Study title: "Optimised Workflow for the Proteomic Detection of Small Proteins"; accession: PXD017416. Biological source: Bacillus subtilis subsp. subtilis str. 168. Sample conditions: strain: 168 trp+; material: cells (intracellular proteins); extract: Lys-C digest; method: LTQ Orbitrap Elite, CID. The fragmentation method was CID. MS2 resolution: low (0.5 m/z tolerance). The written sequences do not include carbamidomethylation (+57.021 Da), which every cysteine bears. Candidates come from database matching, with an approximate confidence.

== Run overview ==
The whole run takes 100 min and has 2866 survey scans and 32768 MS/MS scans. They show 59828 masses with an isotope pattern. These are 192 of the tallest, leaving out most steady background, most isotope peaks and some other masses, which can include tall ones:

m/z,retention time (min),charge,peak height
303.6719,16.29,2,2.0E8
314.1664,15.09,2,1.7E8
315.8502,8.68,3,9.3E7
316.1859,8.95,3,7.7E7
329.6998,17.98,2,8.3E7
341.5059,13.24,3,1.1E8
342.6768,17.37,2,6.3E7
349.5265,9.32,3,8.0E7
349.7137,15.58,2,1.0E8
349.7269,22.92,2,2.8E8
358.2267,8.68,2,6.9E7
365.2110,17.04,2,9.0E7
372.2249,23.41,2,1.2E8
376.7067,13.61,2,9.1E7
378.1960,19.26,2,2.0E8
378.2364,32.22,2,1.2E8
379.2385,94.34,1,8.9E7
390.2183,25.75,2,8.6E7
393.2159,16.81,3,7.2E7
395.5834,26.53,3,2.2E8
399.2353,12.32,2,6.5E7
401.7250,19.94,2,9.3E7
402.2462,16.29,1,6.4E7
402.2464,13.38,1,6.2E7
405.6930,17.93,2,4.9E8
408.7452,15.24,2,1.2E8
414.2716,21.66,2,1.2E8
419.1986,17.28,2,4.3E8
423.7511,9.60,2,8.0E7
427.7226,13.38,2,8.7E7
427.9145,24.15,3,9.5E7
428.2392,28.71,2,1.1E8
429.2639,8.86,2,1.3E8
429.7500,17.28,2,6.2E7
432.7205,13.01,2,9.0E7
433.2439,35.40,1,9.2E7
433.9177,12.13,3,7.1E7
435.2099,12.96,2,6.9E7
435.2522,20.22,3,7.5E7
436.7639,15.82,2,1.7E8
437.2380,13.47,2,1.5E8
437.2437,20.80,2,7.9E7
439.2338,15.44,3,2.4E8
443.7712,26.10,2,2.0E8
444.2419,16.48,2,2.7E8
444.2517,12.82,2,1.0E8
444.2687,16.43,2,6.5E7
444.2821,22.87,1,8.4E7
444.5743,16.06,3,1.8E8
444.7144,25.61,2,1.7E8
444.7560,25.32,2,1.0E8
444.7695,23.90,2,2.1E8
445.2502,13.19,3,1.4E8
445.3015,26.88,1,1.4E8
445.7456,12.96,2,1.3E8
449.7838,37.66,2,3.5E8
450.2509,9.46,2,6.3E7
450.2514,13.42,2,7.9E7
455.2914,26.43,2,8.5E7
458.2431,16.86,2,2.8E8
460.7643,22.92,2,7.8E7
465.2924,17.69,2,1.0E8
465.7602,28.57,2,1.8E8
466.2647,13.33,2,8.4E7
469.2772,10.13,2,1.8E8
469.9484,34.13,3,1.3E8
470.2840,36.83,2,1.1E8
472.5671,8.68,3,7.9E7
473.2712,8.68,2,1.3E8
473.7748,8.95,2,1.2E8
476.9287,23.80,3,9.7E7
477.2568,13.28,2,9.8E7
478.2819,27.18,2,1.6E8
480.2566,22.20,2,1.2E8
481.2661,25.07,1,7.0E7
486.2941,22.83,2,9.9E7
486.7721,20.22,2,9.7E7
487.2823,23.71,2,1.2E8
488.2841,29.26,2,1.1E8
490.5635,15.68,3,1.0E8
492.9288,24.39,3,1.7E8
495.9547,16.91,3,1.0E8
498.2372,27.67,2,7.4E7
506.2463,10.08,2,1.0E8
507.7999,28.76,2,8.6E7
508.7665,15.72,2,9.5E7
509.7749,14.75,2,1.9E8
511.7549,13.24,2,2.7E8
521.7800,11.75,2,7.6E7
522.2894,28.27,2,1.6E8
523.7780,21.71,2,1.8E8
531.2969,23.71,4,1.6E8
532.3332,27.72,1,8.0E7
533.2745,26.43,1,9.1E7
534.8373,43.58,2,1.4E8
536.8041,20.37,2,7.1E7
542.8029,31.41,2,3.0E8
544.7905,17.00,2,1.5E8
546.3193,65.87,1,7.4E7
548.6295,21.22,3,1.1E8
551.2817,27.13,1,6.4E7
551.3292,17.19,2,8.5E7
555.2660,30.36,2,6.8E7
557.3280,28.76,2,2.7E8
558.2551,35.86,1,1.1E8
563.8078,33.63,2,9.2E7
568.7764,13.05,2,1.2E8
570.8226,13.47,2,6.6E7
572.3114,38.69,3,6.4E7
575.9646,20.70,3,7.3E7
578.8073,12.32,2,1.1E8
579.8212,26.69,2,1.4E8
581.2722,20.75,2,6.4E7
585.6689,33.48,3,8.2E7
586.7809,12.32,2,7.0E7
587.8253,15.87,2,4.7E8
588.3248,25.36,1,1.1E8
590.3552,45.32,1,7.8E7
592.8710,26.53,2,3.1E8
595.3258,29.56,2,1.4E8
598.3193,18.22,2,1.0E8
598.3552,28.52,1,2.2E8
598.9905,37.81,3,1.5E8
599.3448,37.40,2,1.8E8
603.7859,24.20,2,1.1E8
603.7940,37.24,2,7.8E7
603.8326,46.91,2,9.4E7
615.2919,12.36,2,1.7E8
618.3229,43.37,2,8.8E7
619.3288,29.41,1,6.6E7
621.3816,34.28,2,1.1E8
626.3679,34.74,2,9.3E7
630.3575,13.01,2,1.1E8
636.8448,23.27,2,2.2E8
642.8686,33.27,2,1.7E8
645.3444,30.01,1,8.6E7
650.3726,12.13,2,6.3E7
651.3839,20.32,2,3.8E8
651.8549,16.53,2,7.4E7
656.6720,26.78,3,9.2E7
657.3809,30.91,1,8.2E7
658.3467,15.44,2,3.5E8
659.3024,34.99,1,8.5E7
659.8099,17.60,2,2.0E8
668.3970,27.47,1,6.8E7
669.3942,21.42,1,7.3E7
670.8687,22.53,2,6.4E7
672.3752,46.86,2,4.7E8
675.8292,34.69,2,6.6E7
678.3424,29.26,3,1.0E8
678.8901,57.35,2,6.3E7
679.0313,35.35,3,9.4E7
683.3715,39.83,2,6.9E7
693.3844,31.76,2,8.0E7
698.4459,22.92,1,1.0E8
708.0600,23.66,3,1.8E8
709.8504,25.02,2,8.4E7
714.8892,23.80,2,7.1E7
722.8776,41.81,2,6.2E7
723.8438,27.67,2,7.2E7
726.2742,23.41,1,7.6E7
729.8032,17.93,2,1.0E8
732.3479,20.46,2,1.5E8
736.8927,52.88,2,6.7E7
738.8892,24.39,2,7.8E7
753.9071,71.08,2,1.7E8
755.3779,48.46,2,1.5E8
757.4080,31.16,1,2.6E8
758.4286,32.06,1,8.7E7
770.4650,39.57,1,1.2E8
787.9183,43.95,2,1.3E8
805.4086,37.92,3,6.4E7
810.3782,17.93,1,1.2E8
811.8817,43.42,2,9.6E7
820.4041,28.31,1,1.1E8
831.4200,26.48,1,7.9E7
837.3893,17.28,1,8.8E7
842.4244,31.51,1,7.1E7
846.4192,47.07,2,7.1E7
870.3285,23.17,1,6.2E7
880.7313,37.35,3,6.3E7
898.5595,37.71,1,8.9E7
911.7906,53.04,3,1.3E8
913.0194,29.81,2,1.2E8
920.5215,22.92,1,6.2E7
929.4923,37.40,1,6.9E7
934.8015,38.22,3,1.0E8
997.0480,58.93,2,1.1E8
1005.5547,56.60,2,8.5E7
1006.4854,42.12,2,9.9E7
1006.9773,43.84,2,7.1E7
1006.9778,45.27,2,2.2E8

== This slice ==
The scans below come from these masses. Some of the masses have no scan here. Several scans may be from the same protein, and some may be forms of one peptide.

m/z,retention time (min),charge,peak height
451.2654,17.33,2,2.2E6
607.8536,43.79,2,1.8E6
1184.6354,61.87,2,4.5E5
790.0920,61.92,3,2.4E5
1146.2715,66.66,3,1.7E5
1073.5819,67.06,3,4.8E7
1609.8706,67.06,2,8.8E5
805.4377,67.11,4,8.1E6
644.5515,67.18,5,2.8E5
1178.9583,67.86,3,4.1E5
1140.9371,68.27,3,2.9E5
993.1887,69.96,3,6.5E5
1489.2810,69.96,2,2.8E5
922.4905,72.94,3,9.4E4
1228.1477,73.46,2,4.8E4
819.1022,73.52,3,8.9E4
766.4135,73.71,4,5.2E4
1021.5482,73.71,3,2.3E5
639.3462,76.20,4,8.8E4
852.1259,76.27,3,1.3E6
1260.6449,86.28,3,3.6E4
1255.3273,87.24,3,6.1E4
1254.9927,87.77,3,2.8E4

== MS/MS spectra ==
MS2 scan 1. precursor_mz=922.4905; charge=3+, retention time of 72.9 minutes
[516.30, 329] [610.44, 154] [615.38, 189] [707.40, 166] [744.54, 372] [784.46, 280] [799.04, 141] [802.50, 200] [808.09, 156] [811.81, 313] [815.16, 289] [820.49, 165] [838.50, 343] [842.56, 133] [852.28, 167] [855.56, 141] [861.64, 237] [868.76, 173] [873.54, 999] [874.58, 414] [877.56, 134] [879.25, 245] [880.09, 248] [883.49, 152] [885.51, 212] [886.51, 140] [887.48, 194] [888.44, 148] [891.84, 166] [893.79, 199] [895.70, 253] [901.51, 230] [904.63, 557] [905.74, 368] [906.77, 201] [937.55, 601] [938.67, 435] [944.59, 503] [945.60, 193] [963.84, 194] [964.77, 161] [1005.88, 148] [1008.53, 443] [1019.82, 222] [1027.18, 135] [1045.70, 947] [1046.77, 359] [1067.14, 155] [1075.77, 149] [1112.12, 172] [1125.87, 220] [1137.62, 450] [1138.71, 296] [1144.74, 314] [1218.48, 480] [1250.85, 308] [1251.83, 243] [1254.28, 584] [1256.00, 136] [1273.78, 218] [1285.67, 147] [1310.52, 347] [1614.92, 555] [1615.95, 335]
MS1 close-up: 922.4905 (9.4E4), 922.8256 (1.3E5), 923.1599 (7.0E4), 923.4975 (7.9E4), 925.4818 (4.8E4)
Peptide call: PNVSLVDLVAELNQEVTAEEVNAALK 99%
Source protein: Glyceraldehyde-3-phosphate dehydrogenase 1 (gapA, P09124)
Labelled peaks:
- 516.30: y5+
- 615.38: y6+
- 744.54: y7+
- 873.54: y8+
- 944.59: y9+
- 1045.70: y10+
- 1144.74: y11+
- 1273.78: y12+
- 815.16: y15++
- 610.44: b6+
- 838.50: b8+
- 937.55: b9+
- 1008.53: b10+
- 1137.62: b11+
- 1250.85: b12+
- 811.81: b15++
- 1125.87: b21++
- 1218.48: b23++
- 1310.52: b25++
- 855.56: y8-H2O+
- 707.40: b7-H2O+
- 820.49: b8-H2O+
- 802.50: b15-H2O++
- 852.28: b16-H2O++
- 1067.14: b20-H2O++
- 874.58: y8+ isotope
- 938.67: b9+ isotope
- 945.60: y9+ isotope
- 1046.77: y10+ isotope
- 1138.71: b11+ isotope
- 1251.83: b12+ isotope

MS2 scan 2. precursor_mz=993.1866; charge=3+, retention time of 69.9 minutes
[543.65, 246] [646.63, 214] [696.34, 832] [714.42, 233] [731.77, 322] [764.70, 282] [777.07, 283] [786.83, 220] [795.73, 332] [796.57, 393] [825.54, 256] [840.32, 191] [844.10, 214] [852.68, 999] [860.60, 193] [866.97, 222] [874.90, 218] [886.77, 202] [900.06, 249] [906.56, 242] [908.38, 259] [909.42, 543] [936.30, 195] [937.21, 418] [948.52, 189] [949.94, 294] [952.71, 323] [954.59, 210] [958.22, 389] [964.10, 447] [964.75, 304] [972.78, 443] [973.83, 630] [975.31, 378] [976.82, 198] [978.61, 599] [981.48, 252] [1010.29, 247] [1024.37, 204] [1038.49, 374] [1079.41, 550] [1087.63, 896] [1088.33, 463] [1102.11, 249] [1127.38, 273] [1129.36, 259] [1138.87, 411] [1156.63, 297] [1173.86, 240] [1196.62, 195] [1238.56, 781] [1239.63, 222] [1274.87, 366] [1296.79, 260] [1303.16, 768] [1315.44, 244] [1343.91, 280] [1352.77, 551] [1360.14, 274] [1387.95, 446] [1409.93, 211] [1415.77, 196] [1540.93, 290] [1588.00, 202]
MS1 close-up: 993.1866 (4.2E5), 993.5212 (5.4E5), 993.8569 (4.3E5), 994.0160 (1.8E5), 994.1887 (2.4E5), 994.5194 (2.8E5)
Peptide call: RVPTPNVSLVDLVAELNQEVTAEEVNAA 99%
Source protein: Glyceraldehyde-3-phosphate dehydrogenase 1 (gapA, P09124)
Labelled peaks:
- 1274.87: y12+
- 1387.95: y13+
- 1588.00: y15+
- 764.70: b7+
- 964.75: b9+
- 646.63: b12++
- 696.34: b13++
- 731.77: b14++
- 852.68: b16++
- 973.83: b18++
- 1038.49: b19++
- 1087.63: b20++
- 1173.86: b22++
- 1238.56: b23++
- 1303.16: b24++
- 1129.36: b21-H2O++

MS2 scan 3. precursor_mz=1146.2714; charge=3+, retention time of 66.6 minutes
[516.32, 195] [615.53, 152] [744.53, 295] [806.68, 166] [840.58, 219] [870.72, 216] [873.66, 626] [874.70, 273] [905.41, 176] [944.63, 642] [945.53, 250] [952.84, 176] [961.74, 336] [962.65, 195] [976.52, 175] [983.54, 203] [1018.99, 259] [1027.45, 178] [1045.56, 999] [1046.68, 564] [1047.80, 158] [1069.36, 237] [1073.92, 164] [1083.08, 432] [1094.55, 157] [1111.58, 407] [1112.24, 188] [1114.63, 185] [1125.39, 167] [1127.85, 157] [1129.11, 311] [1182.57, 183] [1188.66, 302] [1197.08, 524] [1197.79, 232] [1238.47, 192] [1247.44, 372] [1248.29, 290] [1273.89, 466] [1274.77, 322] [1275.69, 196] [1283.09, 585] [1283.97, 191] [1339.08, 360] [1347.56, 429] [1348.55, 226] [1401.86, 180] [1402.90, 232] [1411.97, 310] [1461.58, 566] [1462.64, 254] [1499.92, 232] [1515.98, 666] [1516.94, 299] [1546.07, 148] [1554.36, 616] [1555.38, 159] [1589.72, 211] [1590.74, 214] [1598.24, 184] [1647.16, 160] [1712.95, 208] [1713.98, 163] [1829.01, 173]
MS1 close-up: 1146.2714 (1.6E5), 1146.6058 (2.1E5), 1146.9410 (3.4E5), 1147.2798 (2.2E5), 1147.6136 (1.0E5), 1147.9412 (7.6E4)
Compared with scan 1, the neutral mass is about 671.34 Da heavier. The peaks in common include scan 1's y5+, y6+, y7+, y8+, y9+, y10+ and y12+. Moved by the same mass, divided by the ion's charge: that scan's b21++ to 1461.58 (b27++ here).
Peptide call: AM[Oxidation]RVPTPNVSLVDLVAELNQEVTAEEVNAALK 90%
Source protein: Glyceraldehyde-3-phosphate dehydrogenase 1 (gapA, P09124)
Labelled peaks:
- 516.32: y5+
- 615.53: y6+
- 744.53: y7+
- 873.66: y8+
- 944.63: y9+
- 1045.56: y10+
- 1273.89: y12+
- 1401.86: y13+
- 1515.98: y14+
- 1829.01: y17+
- 1182.57: b11+
- 840.58: b16++
- 905.41: b17++
- 961.74: b18++
- 1018.99: b19++
- 1197.08: b22++
- 1247.44: b23++
- 1283.09: b24++
- 1347.56: b25++
- 1411.97: b26++
- 1461.58: b27++
- 1589.72: b30++
- 870.72: y16-H2O++
- 952.84: b18-H2O++
- 1238.47: b23-H2O++
- 1402.90: b26-H2O++
- 1073.92: b20-H2O++ or y30+++
- 874.70: y8+ isotope
- 945.53: y9+ isotope
- 1046.68: y10+ isotope
- 1274.77: y12+ isotope
- 1516.94: y14+ isotope

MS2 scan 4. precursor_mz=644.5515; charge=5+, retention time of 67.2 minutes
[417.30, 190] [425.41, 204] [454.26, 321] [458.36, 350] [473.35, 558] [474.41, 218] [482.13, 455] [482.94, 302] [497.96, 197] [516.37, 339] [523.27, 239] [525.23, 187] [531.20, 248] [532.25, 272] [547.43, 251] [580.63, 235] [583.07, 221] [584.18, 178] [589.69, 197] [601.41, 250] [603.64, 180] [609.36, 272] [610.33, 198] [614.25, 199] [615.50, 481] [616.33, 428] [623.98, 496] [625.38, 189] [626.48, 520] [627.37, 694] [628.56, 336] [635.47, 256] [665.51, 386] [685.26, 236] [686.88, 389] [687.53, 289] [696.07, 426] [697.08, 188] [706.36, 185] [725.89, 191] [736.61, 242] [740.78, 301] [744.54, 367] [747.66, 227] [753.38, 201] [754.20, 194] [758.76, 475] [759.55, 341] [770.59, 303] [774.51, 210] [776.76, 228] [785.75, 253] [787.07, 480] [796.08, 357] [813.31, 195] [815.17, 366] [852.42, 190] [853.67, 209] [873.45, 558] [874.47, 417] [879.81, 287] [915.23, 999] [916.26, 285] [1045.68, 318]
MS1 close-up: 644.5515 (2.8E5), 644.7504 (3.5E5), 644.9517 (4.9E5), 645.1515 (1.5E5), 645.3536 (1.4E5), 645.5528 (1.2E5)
Compared with scan 1, the neutral mass is about 453.27 Da heavier. Shared peaks include scan 1's y5+, y6+, y7+, y8+, y10+ and y15++.
Peptide call: RVPTPNVSLVDLVAELNQEVTAEEVNAALK 90%
Source protein: Glyceraldehyde-3-phosphate dehydrogenase 1 (gapA, P09124)
Labelled peaks:
- 516.37: y5+
- 615.50: y6+
- 744.54: y7+
- 873.45: y8+
- 1045.68: y10+
- 815.17: y15++
- 879.81: y16++
- 915.23: y17++
- 665.51: b6+
- 696.07: b13++
- 796.08: b15++

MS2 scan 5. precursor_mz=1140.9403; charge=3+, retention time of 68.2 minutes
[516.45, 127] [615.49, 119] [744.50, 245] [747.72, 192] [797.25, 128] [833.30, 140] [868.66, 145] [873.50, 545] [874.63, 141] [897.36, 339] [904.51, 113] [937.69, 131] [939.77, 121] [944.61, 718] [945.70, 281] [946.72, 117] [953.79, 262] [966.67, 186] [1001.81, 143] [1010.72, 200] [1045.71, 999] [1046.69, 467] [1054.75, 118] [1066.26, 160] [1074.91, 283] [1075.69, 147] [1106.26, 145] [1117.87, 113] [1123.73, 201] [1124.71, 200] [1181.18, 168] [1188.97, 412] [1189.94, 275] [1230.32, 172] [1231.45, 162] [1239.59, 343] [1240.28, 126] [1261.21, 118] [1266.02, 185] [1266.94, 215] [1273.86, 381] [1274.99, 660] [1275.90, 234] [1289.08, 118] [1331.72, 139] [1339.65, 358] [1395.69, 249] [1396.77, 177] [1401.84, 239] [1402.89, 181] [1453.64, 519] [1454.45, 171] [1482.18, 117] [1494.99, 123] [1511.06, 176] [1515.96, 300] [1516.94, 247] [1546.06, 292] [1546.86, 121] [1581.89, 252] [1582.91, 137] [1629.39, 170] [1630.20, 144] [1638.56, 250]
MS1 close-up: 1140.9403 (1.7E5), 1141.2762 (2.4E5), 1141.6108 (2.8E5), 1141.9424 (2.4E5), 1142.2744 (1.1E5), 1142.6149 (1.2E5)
Against scan 3, this peptide measures about 15.99 Da lighter. Shared peaks include scan 3's y6+, y7+, y8+, y9+, y10+, y12+, y13+ and y14+. Moved by the same mass, divided by the ion's charge: scan 3's b17++ to 897.36, b18++ to 953.79, b19++ to 1010.72, b22++ to 1188.97, b23++ to 1239.59.
Peptide call: AMRVPTPNVSLVDLVAELNQEVTAEEVNAALK 99%
Source protein: Glyceraldehyde-3-phosphate dehydrogenase 1 (gapA, P09124)
Labelled peaks:
- 516.45: y5+
- 615.49: y6+
- 744.50: y7+
- 873.50: y8+
- 944.61: y9+
- 1045.71: y10+
- 1273.86: y12+
- 1401.84: y13+
- 1515.96: y14+
- 966.67: b9+
- 747.72: b14++
- 797.25: b15++
- 897.36: b17++
- 953.79: b18++
- 1010.72: b19++
- 1074.91: b20++
- 1188.97: b22++
- 1239.59: b23++
- 1274.99: b24++
- 1339.65: b25++
- 1453.64: b27++
- 1546.06: b29++
- 1001.81: b19-H2O++
- 1230.32: b23-H2O++
- 874.63: y8+ isotope
- 945.70: y9+ isotope
- 1046.69: y10+ isotope
- 1402.89: y13+ isotope
- 1516.94: y14+ isotope

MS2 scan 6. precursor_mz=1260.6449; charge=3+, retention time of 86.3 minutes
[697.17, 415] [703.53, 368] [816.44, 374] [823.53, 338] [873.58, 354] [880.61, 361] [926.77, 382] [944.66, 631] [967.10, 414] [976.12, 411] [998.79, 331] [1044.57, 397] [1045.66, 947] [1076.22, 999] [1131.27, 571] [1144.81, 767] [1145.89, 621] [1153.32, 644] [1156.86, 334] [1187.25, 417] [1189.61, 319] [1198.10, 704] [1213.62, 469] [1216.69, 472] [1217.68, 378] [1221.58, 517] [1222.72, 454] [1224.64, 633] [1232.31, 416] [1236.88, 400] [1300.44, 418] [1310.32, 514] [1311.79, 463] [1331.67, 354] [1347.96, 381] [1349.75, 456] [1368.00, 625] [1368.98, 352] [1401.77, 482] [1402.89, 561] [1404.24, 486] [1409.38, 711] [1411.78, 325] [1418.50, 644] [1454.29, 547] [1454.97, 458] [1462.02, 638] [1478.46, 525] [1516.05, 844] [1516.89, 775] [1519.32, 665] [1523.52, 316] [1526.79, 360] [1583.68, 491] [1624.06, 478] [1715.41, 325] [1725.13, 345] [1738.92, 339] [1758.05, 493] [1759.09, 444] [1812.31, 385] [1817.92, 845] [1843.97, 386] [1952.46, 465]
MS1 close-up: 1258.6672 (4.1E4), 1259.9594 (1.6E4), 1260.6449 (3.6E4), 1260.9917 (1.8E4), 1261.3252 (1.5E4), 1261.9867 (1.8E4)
Peptide call: LN[Deamidated]GGAM[Oxidation]RVPTPNVSLVDLVAELNQ[Deamidated]EVTAEEVNAALK 35% / LN[Deamidated]GGAM[Oxidation]RVPTPNVSLVDLVAELN[Deamidated]QEVTAEEVNAALK 20% / LN[Deamidated]GGAM[Oxidation]RVPTPNVSLVDLVAELNQEVTAEEVNAALK with an M+1 precursor 15% / LNGGAM[Oxidation]R[Deamidated]VPTPNVSLVDLVAELNQ[Deamidated]EVTAEEVNAALK 10% / other 20%
Source protein: Glyceraldehyde-3-phosphate dehydrogenase 1 (gapA, P09124), if the peptide is right
Labelled peaks for the leading candidate:
- 873.58: y8+
- 944.66: y9+
- 1045.66: y10+
- 1144.81: y11+
- 1402.89: y13+
- 1516.89: y14+
- 816.44: b8+
- 1411.78: b14+
- 1738.92: b17+
- 926.77: b18++
- 976.12: b19++
- 1076.22: b21++
- 1189.61: b23++
- 1454.29: b28++
- 1583.68: b30++
- 1624.06: b16+ or b31-H2O++
- 1145.89: y11+ isotope

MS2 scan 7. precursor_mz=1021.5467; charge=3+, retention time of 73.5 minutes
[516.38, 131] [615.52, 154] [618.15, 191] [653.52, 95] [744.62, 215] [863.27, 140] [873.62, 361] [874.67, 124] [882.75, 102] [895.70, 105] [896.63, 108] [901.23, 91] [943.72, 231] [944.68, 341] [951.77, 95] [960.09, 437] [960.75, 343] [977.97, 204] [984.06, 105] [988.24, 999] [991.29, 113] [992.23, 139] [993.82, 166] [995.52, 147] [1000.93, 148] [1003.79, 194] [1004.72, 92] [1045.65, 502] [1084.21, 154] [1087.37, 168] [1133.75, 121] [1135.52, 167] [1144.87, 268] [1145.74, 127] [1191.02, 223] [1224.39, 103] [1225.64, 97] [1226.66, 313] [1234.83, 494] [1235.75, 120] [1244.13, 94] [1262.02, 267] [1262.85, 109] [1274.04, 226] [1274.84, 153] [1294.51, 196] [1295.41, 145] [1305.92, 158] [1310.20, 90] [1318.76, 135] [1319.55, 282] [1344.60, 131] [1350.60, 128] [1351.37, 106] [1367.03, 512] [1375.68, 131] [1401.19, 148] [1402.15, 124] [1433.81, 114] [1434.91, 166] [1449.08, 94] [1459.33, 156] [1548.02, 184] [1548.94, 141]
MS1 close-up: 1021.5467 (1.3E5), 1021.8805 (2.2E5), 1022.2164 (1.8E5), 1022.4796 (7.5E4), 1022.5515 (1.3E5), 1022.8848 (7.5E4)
Compared with scan 4, this peptide measures about 156.10 Da lighter. Shared peaks include scan 4's y5+, y6+, y7+, y8+ and y10+.
Peptide call: VPTPNVSLVDLVAELNQEVTAEEVNAALK 99%
Source protein: Glyceraldehyde-3-phosphate dehydrogenase 1 (gapA, P09124)
Labelled peaks:
- 516.38: y5+
- 615.52: y6+
- 744.62: y7+
- 873.62: y8+
- 944.68: y9+
- 1045.65: y10+
- 1144.87: y11+
- 1433.81: y27++
- 1234.83: b12+
- 1305.92: b13+
- 1434.91: b14+
- 1548.02: b15+
- 895.70: b17++
- 960.09: b18++
- 1367.03: b26++
- 874.67: y8+ isotope
- 1145.74: y11+ isotope
- 1235.75: b12+ isotope
- 1548.94: b15+ isotope

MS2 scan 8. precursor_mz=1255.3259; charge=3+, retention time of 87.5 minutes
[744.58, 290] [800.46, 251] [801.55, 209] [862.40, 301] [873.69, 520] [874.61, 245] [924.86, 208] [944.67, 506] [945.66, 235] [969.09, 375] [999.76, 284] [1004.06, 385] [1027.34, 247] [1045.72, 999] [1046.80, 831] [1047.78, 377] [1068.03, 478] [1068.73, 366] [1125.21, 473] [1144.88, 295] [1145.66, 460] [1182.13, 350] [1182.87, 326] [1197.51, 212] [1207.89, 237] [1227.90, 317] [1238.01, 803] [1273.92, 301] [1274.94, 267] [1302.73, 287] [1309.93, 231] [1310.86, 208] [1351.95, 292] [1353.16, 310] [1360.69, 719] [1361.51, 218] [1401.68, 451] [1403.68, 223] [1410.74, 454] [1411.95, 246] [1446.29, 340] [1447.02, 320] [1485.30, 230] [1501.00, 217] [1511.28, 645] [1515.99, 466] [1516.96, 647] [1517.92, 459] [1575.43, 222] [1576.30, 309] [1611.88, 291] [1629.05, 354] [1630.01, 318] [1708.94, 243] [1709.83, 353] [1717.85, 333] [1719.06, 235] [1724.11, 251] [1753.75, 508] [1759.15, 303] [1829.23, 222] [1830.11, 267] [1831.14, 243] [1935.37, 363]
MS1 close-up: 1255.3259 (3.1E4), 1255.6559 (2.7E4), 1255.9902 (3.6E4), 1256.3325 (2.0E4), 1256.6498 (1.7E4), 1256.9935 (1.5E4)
Peptide call: LN[Deamidated]GGAMR[Deamidated]VPTPNVSLVDLVAELNQEVTAEEVNAALK 40% / LN[Deamidated]GGAMRVPTPN[Deamidated]VSLVDLVAELNQEVTAEEVNAALK 30% / LNGGAMR[Deamidated]VPTPN[Deamidated]VSLVDLVAELNQEVTAEEVNAALK 5% / LN[Deamidated]GGAMRVPTPNVSLVDLVAELN[Deamidated]QEVTAEEVNAALK 5% / other 20%
The site of the modification is ambiguous.
Source protein: Glyceraldehyde-3-phosphate dehydrogenase 1 (gapA, P09124)
Labelled peaks for the leading candidate:
- 744.58: y7+
- 873.69: y8+
- 944.67: y9+
- 1045.72: y10+
- 1144.88: y11+
- 1273.92: y12+
- 1401.68: y13+
- 1515.99: y14+
- 1629.05: y15+
- 1829.23: y17+
- 999.76: b10+
- 1309.93: b13+
- 1724.11: b17+
- 1004.06: b20++
- 1068.73: b21++
- 1125.21: b22++
- 1182.13: b23++
- 1360.69: b26++
- 1410.74: b27++
- 1446.29: b28++
- 1575.43: b30++
- 1717.85: b33++
- 1611.88: y15-NH3+
- 874.61: y8+ isotope
- 945.66: y9+ isotope
- 1046.80: y10+ isotope
- 1274.94: y12+ isotope
- 1630.01: y15+ isotope
- 1830.11: y17+ isotope

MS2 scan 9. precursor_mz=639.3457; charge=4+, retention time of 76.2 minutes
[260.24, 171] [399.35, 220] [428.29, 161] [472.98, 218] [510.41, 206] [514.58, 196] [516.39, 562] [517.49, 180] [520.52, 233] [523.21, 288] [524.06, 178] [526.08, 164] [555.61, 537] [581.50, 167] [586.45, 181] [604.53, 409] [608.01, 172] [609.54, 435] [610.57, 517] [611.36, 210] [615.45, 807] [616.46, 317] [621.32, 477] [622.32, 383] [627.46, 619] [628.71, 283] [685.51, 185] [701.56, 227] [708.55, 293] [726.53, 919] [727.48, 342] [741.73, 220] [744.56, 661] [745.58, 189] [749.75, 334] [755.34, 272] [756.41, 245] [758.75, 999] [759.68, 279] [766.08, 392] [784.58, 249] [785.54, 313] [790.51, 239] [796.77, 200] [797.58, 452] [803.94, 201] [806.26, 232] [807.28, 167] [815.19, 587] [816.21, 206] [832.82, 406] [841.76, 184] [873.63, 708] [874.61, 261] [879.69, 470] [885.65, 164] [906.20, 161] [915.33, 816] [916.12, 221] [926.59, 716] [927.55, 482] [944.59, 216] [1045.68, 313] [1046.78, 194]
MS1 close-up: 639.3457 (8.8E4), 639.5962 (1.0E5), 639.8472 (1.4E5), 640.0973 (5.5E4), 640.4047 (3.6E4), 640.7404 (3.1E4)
Relative to scan 1, the neutral mass is about 211.10 Da lighter. Recurring here: scan 1's y5+, y6+, y7+, y8+, y9+, y10+ and y15++. Moved by the same mass: that scan's b6+ to 399.35 (b4+ here), b8+ to 627.46 (b6+ here), b9+ to 726.53 (b7+ here), b10+ to 797.58 (b8+ here), b11+ to 926.59 (b9+ here).
Peptide call: VSLVDLVAELNQEVTAEEVNAALK 99%
Source protein: Glyceraldehyde-3-phosphate dehydrogenase 1 (gapA, P09124)
Labelled peaks:
- 260.24: y2+
- 516.39: y5+
- 615.45: y6+
- 744.56: y7+
- 873.63: y8+
- 944.59: y9+
- 472.98: y9++
- 1045.68: y10+
- 701.56: y13++
- 758.75: y14++
- 815.19: y15++
- 879.69: y16++
- 915.33: y17++
- 399.35: b4+
- 627.46: b6+
- 726.53: b7+
- 797.58: b8+
- 926.59: b9+
- 841.76: b16++
- 708.55: b7-H2O+
- 906.20: b17++ or y17-H2O++
- 517.49: y5+ isotope
- 616.46: y6+ isotope
- 727.48: b7+ isotope
- 745.58: y7+ isotope
- 874.61: y8+ isotope
- 927.55: b9+ isotope
- 1046.78: y10+ isotope

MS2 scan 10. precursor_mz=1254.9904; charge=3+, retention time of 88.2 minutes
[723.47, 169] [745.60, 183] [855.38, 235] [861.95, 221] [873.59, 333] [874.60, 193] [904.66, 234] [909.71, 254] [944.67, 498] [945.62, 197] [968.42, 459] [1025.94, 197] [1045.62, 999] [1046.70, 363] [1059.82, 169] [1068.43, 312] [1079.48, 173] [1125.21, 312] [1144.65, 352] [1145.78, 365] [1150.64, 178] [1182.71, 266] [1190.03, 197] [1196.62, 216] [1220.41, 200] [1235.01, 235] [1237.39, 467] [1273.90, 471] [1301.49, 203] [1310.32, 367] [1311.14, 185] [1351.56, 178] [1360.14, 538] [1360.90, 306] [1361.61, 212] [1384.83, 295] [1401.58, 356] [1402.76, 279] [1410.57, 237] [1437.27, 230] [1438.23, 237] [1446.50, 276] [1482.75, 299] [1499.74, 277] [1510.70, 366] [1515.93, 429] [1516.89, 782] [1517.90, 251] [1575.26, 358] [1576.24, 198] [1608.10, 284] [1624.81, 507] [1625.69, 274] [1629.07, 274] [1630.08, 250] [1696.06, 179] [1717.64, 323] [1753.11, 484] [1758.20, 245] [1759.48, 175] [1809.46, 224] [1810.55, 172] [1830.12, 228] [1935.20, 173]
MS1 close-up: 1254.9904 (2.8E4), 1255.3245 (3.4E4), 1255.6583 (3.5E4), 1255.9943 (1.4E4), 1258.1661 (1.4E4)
Peptide call: LN[Deamidated]GGAMRVPTPNVSLVDLVAELNQEVTAEEVNAALK 45% / LNGGAMRVPTPN[Deamidated]VSLVDLVAELNQEVTAEEVNAALK 15% / other 40%
The site of the modification is ambiguous.
Source protein: Glyceraldehyde-3-phosphate dehydrogenase 1 (gapA, P09124), if the peptide is right
Labelled peaks for the leading candidate:
- 873.59: y8+
- 944.67: y9+
- 1045.62: y10+
- 1144.65: y11+
- 1273.90: y12+
- 1515.93: y14+
- 1629.07: y15+
- 1758.20: y16+
- 1482.75: y28++
- 1608.10: b16+
- 861.95: b17++
- 1935.20: b19+
- 968.42: b19++
- 1068.43: b21++
- 1310.32: b25++
- 1360.14: b26++
- 1410.57: b27++
- 1510.70: b29++
- 1575.26: b30++
- 1624.81: b31++
- 1384.83: y13-NH3+
- 909.71: b18-H2O++
- 1301.49: b25-H2O++
- 1401.58: y13+ or b27-H2O++
- 874.60: y8+ isotope
- 945.62: y9+ isotope
- 1046.70: y10+ isotope
- 1630.08: y15+ isotope

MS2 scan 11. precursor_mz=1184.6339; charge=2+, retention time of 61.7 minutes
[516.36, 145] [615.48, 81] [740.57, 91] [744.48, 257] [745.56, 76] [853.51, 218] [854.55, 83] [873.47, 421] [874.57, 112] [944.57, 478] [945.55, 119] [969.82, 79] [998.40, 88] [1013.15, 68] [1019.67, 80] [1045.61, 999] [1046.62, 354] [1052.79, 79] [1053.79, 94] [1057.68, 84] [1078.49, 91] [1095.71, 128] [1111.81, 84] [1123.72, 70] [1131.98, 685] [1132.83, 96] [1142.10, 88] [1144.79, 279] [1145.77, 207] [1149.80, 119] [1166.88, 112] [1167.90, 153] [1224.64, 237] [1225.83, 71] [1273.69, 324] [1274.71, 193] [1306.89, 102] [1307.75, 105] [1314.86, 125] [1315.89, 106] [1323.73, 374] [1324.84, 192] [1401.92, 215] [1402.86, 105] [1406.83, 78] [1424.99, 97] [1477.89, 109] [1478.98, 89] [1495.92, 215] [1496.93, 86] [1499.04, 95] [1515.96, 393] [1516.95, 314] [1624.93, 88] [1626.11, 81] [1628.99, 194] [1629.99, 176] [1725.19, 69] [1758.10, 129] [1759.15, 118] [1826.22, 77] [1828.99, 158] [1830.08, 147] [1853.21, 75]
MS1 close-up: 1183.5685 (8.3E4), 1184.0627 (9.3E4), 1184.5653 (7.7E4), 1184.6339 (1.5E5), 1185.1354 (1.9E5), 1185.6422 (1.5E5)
Against scan 9, this peptide measures about 186.10 Da lighter. Shared peaks include scan 9's y5+, y6+, y7+, y8+, y9+ and y10+. Shifted by that mass: that scan's b9+ to 740.57 (b7+ here).
Peptide call: LVDLVAELNQEVTAEEVNAALK 99%
Source protein: Glyceraldehyde-3-phosphate dehydrogenase 1 (gapA, P09124)
Labelled peaks:
- 516.36: y5+
- 615.48: y6+
- 744.48: y7+
- 873.47: y8+
- 944.57: y9+
- 1045.61: y10+
- 1144.79: y11+
- 1273.69: y12+
- 1401.92: y13+
- 1515.96: y14+
- 1628.99: y15+
- 1758.10: y16+
- 1828.99: y17+
- 740.57: b7+
- 853.51: b8+
- 1095.71: b10+
- 1224.64: b11+
- 1323.73: b12+
- 1424.99: b13+
- 1495.92: b14+
- 1624.93: b15+
- 1853.21: b17+
- 1406.83: b13-H2O+
- 1477.89: b14-H2O+
- 1078.49: b10-NH3+ or y20++
- 745.56: y7+ isotope
- 854.55: b8+ isotope
- 874.57: y8+ isotope
- 945.55: y9+ isotope
- 1046.62: y10+ isotope
- 1145.77: y11+ isotope
- 1225.83: b11+ isotope
- 1274.71: y12+ isotope
- 1324.84: b12+ isotope
- 1402.86: y13+ isotope
- 1478.98: b14-H2O+ isotope
- 1496.93: b14+ isotope
- 1516.95: y14+ isotope
- 1626.11: b15+ isotope
- 1629.99: y15+ isotope
- 1759.15: y16+ isotope
- 1830.08: y17+ isotope

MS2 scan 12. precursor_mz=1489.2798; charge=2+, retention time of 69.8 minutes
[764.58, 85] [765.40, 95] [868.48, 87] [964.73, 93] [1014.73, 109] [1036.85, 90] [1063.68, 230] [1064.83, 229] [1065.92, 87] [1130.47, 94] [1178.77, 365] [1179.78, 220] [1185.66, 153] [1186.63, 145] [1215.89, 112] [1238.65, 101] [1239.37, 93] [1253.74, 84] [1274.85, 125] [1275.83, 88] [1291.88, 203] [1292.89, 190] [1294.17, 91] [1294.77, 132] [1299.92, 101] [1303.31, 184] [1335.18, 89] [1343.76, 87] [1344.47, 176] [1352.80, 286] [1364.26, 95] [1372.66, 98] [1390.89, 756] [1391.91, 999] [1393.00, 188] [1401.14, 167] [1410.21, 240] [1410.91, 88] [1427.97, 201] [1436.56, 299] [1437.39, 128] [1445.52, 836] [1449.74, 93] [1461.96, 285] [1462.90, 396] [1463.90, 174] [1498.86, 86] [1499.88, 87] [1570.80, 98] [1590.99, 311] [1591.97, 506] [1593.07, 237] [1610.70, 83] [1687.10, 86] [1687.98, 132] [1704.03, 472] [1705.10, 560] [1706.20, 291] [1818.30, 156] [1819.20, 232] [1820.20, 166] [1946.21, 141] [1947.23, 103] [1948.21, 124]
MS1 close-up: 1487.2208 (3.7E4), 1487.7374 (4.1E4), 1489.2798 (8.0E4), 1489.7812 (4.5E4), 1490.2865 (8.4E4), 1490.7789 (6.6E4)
Peptide call: RVPTPNVSLVDLVAELNQEVTAEEVNAA 90%
Source protein: Glyceraldehyde-3-phosphate dehydrogenase 1 (gapA, P09124)
Labelled peaks:
- 764.58: b7+
- 964.73: b9+
- 1063.68: b10+
- 1178.77: b11+
- 1291.88: b12+
- 1390.89: b13+
- 1461.96: b14+
- 1590.99: b15+
- 1704.03: b16+
- 1946.21: b18+
- 1570.80: y15-NH3+
- 1274.85: b12-NH3+ or y12+
- 1687.10: b16-NH3+ or y16+
- 1179.78: b11+ isotope
- 1292.89: b12+ isotope
- 1705.10: b16+ isotope
- 1947.23: b18+ isotope

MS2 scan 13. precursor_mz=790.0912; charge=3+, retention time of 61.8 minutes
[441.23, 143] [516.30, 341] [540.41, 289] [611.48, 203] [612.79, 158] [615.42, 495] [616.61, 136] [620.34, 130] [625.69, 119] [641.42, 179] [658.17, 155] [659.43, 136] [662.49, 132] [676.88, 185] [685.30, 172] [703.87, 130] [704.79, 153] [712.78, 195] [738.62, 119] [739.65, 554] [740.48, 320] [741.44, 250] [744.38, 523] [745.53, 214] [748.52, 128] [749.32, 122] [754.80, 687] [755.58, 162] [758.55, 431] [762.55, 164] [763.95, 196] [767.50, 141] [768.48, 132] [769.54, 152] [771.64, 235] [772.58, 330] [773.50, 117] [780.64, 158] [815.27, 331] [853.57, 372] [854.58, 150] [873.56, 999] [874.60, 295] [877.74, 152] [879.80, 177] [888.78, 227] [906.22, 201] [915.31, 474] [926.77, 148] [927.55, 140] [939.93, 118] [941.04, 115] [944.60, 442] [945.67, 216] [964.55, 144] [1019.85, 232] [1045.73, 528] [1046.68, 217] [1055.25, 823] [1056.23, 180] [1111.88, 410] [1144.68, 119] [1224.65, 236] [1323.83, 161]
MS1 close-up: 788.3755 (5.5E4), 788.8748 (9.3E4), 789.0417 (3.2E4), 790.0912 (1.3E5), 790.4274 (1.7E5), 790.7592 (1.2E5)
Same neutral mass as scan 11, in a different charge state and at about the same time. Recurring here: that scan's b12+, y5+, y6+, y7+, y8+, y9+, y10+ and y11+.
Peptide call: LVDLVAELNQEVTAEEVNAALK 99%
Source protein: Glyceraldehyde-3-phosphate dehydrogenase 1 (gapA, P09124)
Labelled peaks:
- 516.30: y5+
- 615.42: y6+
- 744.38: y7+
- 873.56: y8+
- 944.60: y9+
- 1045.73: y10+
- 1144.68: y11+
- 758.55: y14++
- 815.27: y15++
- 879.80: y16++
- 915.31: y17++
- 964.55: y18++
- 441.23: b4+
- 540.41: b5+
- 611.48: b6+
- 853.57: b8+
- 1224.65: b11+
- 612.79: b11++
- 1323.83: b12+
- 662.49: b12++
- 748.52: b14++
- 877.74: b16++
- 1019.85: b19++
- 1055.25: b20++
- 1111.88: b21++
- 739.65: b14-H2O++
- 616.61: y6+ isotope
- 745.53: y7+ isotope
- 854.58: b8+ isotope
- 874.60: y8+ isotope
- 945.67: y9+ isotope
- 1046.68: y10+ isotope

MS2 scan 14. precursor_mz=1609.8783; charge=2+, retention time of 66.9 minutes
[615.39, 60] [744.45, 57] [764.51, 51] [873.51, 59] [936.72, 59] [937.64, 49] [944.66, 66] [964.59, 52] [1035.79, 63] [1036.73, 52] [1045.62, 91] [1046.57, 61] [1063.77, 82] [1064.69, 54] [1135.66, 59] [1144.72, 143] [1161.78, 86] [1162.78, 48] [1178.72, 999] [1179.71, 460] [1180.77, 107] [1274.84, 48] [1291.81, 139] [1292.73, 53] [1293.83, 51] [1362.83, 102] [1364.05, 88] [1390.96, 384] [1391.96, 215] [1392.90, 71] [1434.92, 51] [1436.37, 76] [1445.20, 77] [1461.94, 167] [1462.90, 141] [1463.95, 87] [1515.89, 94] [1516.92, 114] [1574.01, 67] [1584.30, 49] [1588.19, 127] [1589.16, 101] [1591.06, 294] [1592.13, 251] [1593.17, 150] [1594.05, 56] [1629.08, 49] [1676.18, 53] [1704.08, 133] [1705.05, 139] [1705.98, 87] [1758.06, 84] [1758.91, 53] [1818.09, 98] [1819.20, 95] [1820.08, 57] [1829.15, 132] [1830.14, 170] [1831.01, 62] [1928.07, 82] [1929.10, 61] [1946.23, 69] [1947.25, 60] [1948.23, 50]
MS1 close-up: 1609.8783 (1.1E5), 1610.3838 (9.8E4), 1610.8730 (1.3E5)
The same neutral mass as scan 4, in a different charge state and at about the same time. The peaks in common include that scan's y6+, y7+, y8+ and y10+.
Peptide call: RVPTPNVSLVDLVAELNQEVTAEEVNAALK 90%
Source protein: Glyceraldehyde-3-phosphate dehydrogenase 1 (gapA, P09124)
Labelled peaks:
- 615.39: y6+
- 744.45: y7+
- 873.51: y8+
- 944.66: y9+
- 1045.62: y10+
- 1144.72: y11+
- 1515.89: y14+
- 1629.08: y15+
- 1758.06: y16+
- 1829.15: y17+
- 1928.07: y18+
- 764.51: b7+
- 1063.77: b10+
- 1178.72: b11+
- 1291.81: b12+
- 1390.96: b13+
- 1461.94: b14+
- 1591.06: b15+
- 1704.08: b16+
- 1818.09: b17+
- 1946.23: b18+
- 1161.78: b11-NH3+
- 1274.84: b12-NH3+
- 1574.01: b15-NH3+
- 936.72: a9+
- 1035.79: a10+
- 1362.83: a13+
- 1064.69: b10+ isotope
- 1162.78: b11-NH3+ isotope
- 1179.71: b11+ isotope
- 1292.73: b12+ isotope
- 1391.96: b13+ isotope
- 1462.90: b14+ isotope
- 1592.13: b15+ isotope
- 1705.05: b16+ isotope
- 1758.91: y16+ isotope
- 1819.20: b17+ isotope
- 1830.14: y17+ isotope
- 1947.25: b18+ isotope

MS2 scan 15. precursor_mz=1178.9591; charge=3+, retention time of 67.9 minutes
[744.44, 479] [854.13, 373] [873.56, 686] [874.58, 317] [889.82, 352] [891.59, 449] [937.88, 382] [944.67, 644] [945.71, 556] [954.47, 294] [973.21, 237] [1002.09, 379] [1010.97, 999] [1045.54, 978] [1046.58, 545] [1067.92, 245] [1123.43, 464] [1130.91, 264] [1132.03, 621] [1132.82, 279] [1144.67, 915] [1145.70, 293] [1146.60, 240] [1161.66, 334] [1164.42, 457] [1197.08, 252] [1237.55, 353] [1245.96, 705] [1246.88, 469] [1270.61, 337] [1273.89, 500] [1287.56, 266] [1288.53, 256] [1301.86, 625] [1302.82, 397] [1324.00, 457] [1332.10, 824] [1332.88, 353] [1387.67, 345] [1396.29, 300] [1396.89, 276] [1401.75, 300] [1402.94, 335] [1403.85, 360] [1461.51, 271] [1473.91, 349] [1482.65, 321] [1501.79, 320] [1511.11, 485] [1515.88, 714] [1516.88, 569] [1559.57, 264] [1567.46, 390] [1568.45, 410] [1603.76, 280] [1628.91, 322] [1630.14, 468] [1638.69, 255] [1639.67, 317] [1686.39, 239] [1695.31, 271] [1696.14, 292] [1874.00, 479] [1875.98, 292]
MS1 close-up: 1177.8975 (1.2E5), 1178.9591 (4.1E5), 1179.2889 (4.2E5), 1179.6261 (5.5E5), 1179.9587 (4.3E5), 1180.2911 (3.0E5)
Relative to scan 5, the neutral mass is about 114.06 Da heavier. Recurring here: scan 5's y7+, y8+, y9+, y10+, y12+, y13+ and y14+. Moved by the same mass, divided by the ion's charge: scan 5's b15++ to 854.13 (b17++ here), b17++ to 954.47 (b19++ here), b18++ to 1010.97 (b20++ here), b19++ to 1067.92 (b21++ here), b20++ to 1132.03 (b22++ here).
Peptide call: GGAMRVPTPNVSLVDLVAELNQEVTAEEVNAALK 90%
Source protein: Glyceraldehyde-3-phosphate dehydrogenase 1 (gapA, P09124)
Labelled peaks:
- 744.44: y7+
- 873.56: y8+
- 944.67: y9+
- 1045.54: y10+
- 1144.67: y11+
- 1273.89: y12+
- 1401.75: y13+
- 1515.88: y14+
- 1628.91: y15+
- 1482.65: y28++
- 854.13: b17++
- 889.82: b18++
- 954.47: b19++
- 1010.97: b20++
- 1067.92: b21++
- 1132.03: b22++
- 1245.96: b24++
- 1332.10: b26++
- 1396.29: b27++
- 1567.46: b30++
- 1638.69: b32++
- 1695.31: b33++
- 874.58: y8+ isotope
- 1046.58: y10+ isotope
- 1145.70: y11+ isotope
- 1516.88: y14+ isotope

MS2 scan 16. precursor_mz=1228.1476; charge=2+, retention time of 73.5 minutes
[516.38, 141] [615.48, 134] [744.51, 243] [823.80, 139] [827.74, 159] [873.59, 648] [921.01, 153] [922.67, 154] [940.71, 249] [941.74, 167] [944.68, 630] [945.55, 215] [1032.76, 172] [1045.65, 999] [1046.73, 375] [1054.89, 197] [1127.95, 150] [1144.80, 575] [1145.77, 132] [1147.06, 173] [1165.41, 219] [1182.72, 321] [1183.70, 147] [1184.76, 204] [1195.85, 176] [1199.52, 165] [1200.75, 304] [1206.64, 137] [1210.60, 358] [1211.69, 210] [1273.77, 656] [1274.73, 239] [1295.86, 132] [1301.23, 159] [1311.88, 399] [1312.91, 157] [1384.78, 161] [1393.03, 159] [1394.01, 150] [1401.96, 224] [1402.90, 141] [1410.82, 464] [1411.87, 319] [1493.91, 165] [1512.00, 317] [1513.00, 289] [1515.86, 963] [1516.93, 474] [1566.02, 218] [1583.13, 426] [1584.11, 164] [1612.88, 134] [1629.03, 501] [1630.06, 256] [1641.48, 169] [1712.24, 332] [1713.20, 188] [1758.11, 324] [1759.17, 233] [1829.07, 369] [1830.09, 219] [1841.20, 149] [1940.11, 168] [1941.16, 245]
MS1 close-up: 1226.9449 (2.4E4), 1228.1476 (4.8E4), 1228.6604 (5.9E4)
Against scan 11, the neutral mass is about 87.03 Da heavier. Shared peaks include that scan's y10+, y11+, y12+, y13+, y14+, y15+, y16+ and y17+. Shifted by that mass: scan 11's b7+ to 827.74 (b8+ here), b8+ to 940.71 (b9+ here), b10+ to 1182.72 (b11+ here), b11+ to 1311.88 (b12+ here), b12+ to 1410.82 (b13+ here).
Peptide call: SLVDLVAELNQEVTAEEVNAALK 99%
Source protein: Glyceraldehyde-3-phosphate dehydrogenase 1 (gapA, P09124)
Labelled peaks:
- 516.38: y5+
- 615.48: y6+
- 744.51: y7+
- 873.59: y8+
- 944.68: y9+
- 1045.65: y10+
- 1144.80: y11+
- 1273.77: y12+
- 1401.96: y13+
- 1515.86: y14+
- 1629.03: y15+
- 1758.11: y16+
- 1829.07: y17+
- 1184.76: y22++
- 827.74: b8+
- 940.71: b9+
- 1054.89: b10+
- 1182.72: b11+
- 1311.88: b12+
- 1410.82: b13+
- 1512.00: b14+
- 1583.13: b15+
- 1841.20: b17+
- 1940.11: b18+
- 1384.78: y13-NH3+
- 922.67: b9-H2O+
- 1493.91: b14-H2O+
- 1566.02: b15-NH3+
- 941.74: b9+ isotope
- 945.55: y9+ isotope
- 1046.73: y10+ isotope
- 1145.77: y11+ isotope
- 1183.70: b11+ isotope
- 1274.73: y12+ isotope
- 1312.91: b12+ isotope
- 1402.90: y13+ isotope
- 1411.87: b13+ isotope
- 1513.00: b14+ isotope
- 1516.93: y14+ isotope
- 1584.11: b15+ isotope
- 1630.06: y15+ isotope
- 1759.17: y16+ isotope
- 1830.09: y17+ isotope
- 1941.16: b18+ isotope

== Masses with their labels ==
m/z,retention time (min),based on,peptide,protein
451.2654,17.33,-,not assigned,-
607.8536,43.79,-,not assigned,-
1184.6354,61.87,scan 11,LVDLVAELNQEVTAEEVNAALK,gapA
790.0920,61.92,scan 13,LVDLVAELNQEVTAEEVNAALK,gapA
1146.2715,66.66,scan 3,AM[Oxidation]RVPTPNVSLVDLVAELNQEVTAEEVNAALK,gapA
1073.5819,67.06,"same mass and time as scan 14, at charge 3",RVPTPNVSLVDLVAELNQEVTAEEVNAALK,gapA
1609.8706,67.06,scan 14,RVPTPNVSLVDLVAELNQEVTAEEVNAALK,gapA
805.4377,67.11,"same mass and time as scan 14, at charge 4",RVPTPNVSLVDLVAELNQEVTAEEVNAALK,gapA
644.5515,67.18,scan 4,RVPTPNVSLVDLVAELNQEVTAEEVNAALK,gapA
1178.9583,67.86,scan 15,GGAMRVPTPNVSLVDLVAELNQEVTAEEVNAALK,gapA
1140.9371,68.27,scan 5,AMRVPTPNVSLVDLVAELNQEVTAEEVNAALK,gapA
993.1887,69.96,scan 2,RVPTPNVSLVDLVAELNQEVTAEEVNAA,gapA
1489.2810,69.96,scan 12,RVPTPNVSLVDLVAELNQEVTAEEVNAA,gapA
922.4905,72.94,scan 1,PNVSLVDLVAELNQEVTAEEVNAALK,gapA
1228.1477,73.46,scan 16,SLVDLVAELNQEVTAEEVNAALK,gapA
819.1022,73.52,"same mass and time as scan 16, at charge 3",SLVDLVAELNQEVTAEEVNAALK,gapA
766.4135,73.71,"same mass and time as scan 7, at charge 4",VPTPNVSLVDLVAELNQEVTAEEVNAALK,gapA
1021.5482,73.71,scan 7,VPTPNVSLVDLVAELNQEVTAEEVNAALK,gapA
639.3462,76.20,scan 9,VSLVDLVAELNQEVTAEEVNAALK,gapA
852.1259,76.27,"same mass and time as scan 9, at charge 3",VSLVDLVAELNQEVTAEEVNAALK,gapA
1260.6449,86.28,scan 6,LN[Deamidated]GGAM[Oxidation]RVPTPNVSLVDLVAELNQ[Deamidated]EVTAEEVNAALK (only a guess),"gapA, if the peptide is right"
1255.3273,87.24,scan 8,LN[Deamidated]GGAMR[Deamidated]VPTPNVSLVDLVAELNQEVTAEEVNAALK (site uncertain),gapA
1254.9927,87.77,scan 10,LN[Deamidated]GGAMRVPTPNVSLVDLVAELNQEVTAEEVNAALK (only a guess),"gapA, if the peptide is right"

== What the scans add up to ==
- Scans 1, 2, 3, 4, 5, 7, 8, 9, 11, 12, 13, 14, 15 and 16: 10 peptides of Glyceraldehyde-3-phosphate dehydrogenase 1 (gapA, P09124). These scans cover residues 227-262 of its 335 residues. Scans 6 and 10 may belong here too.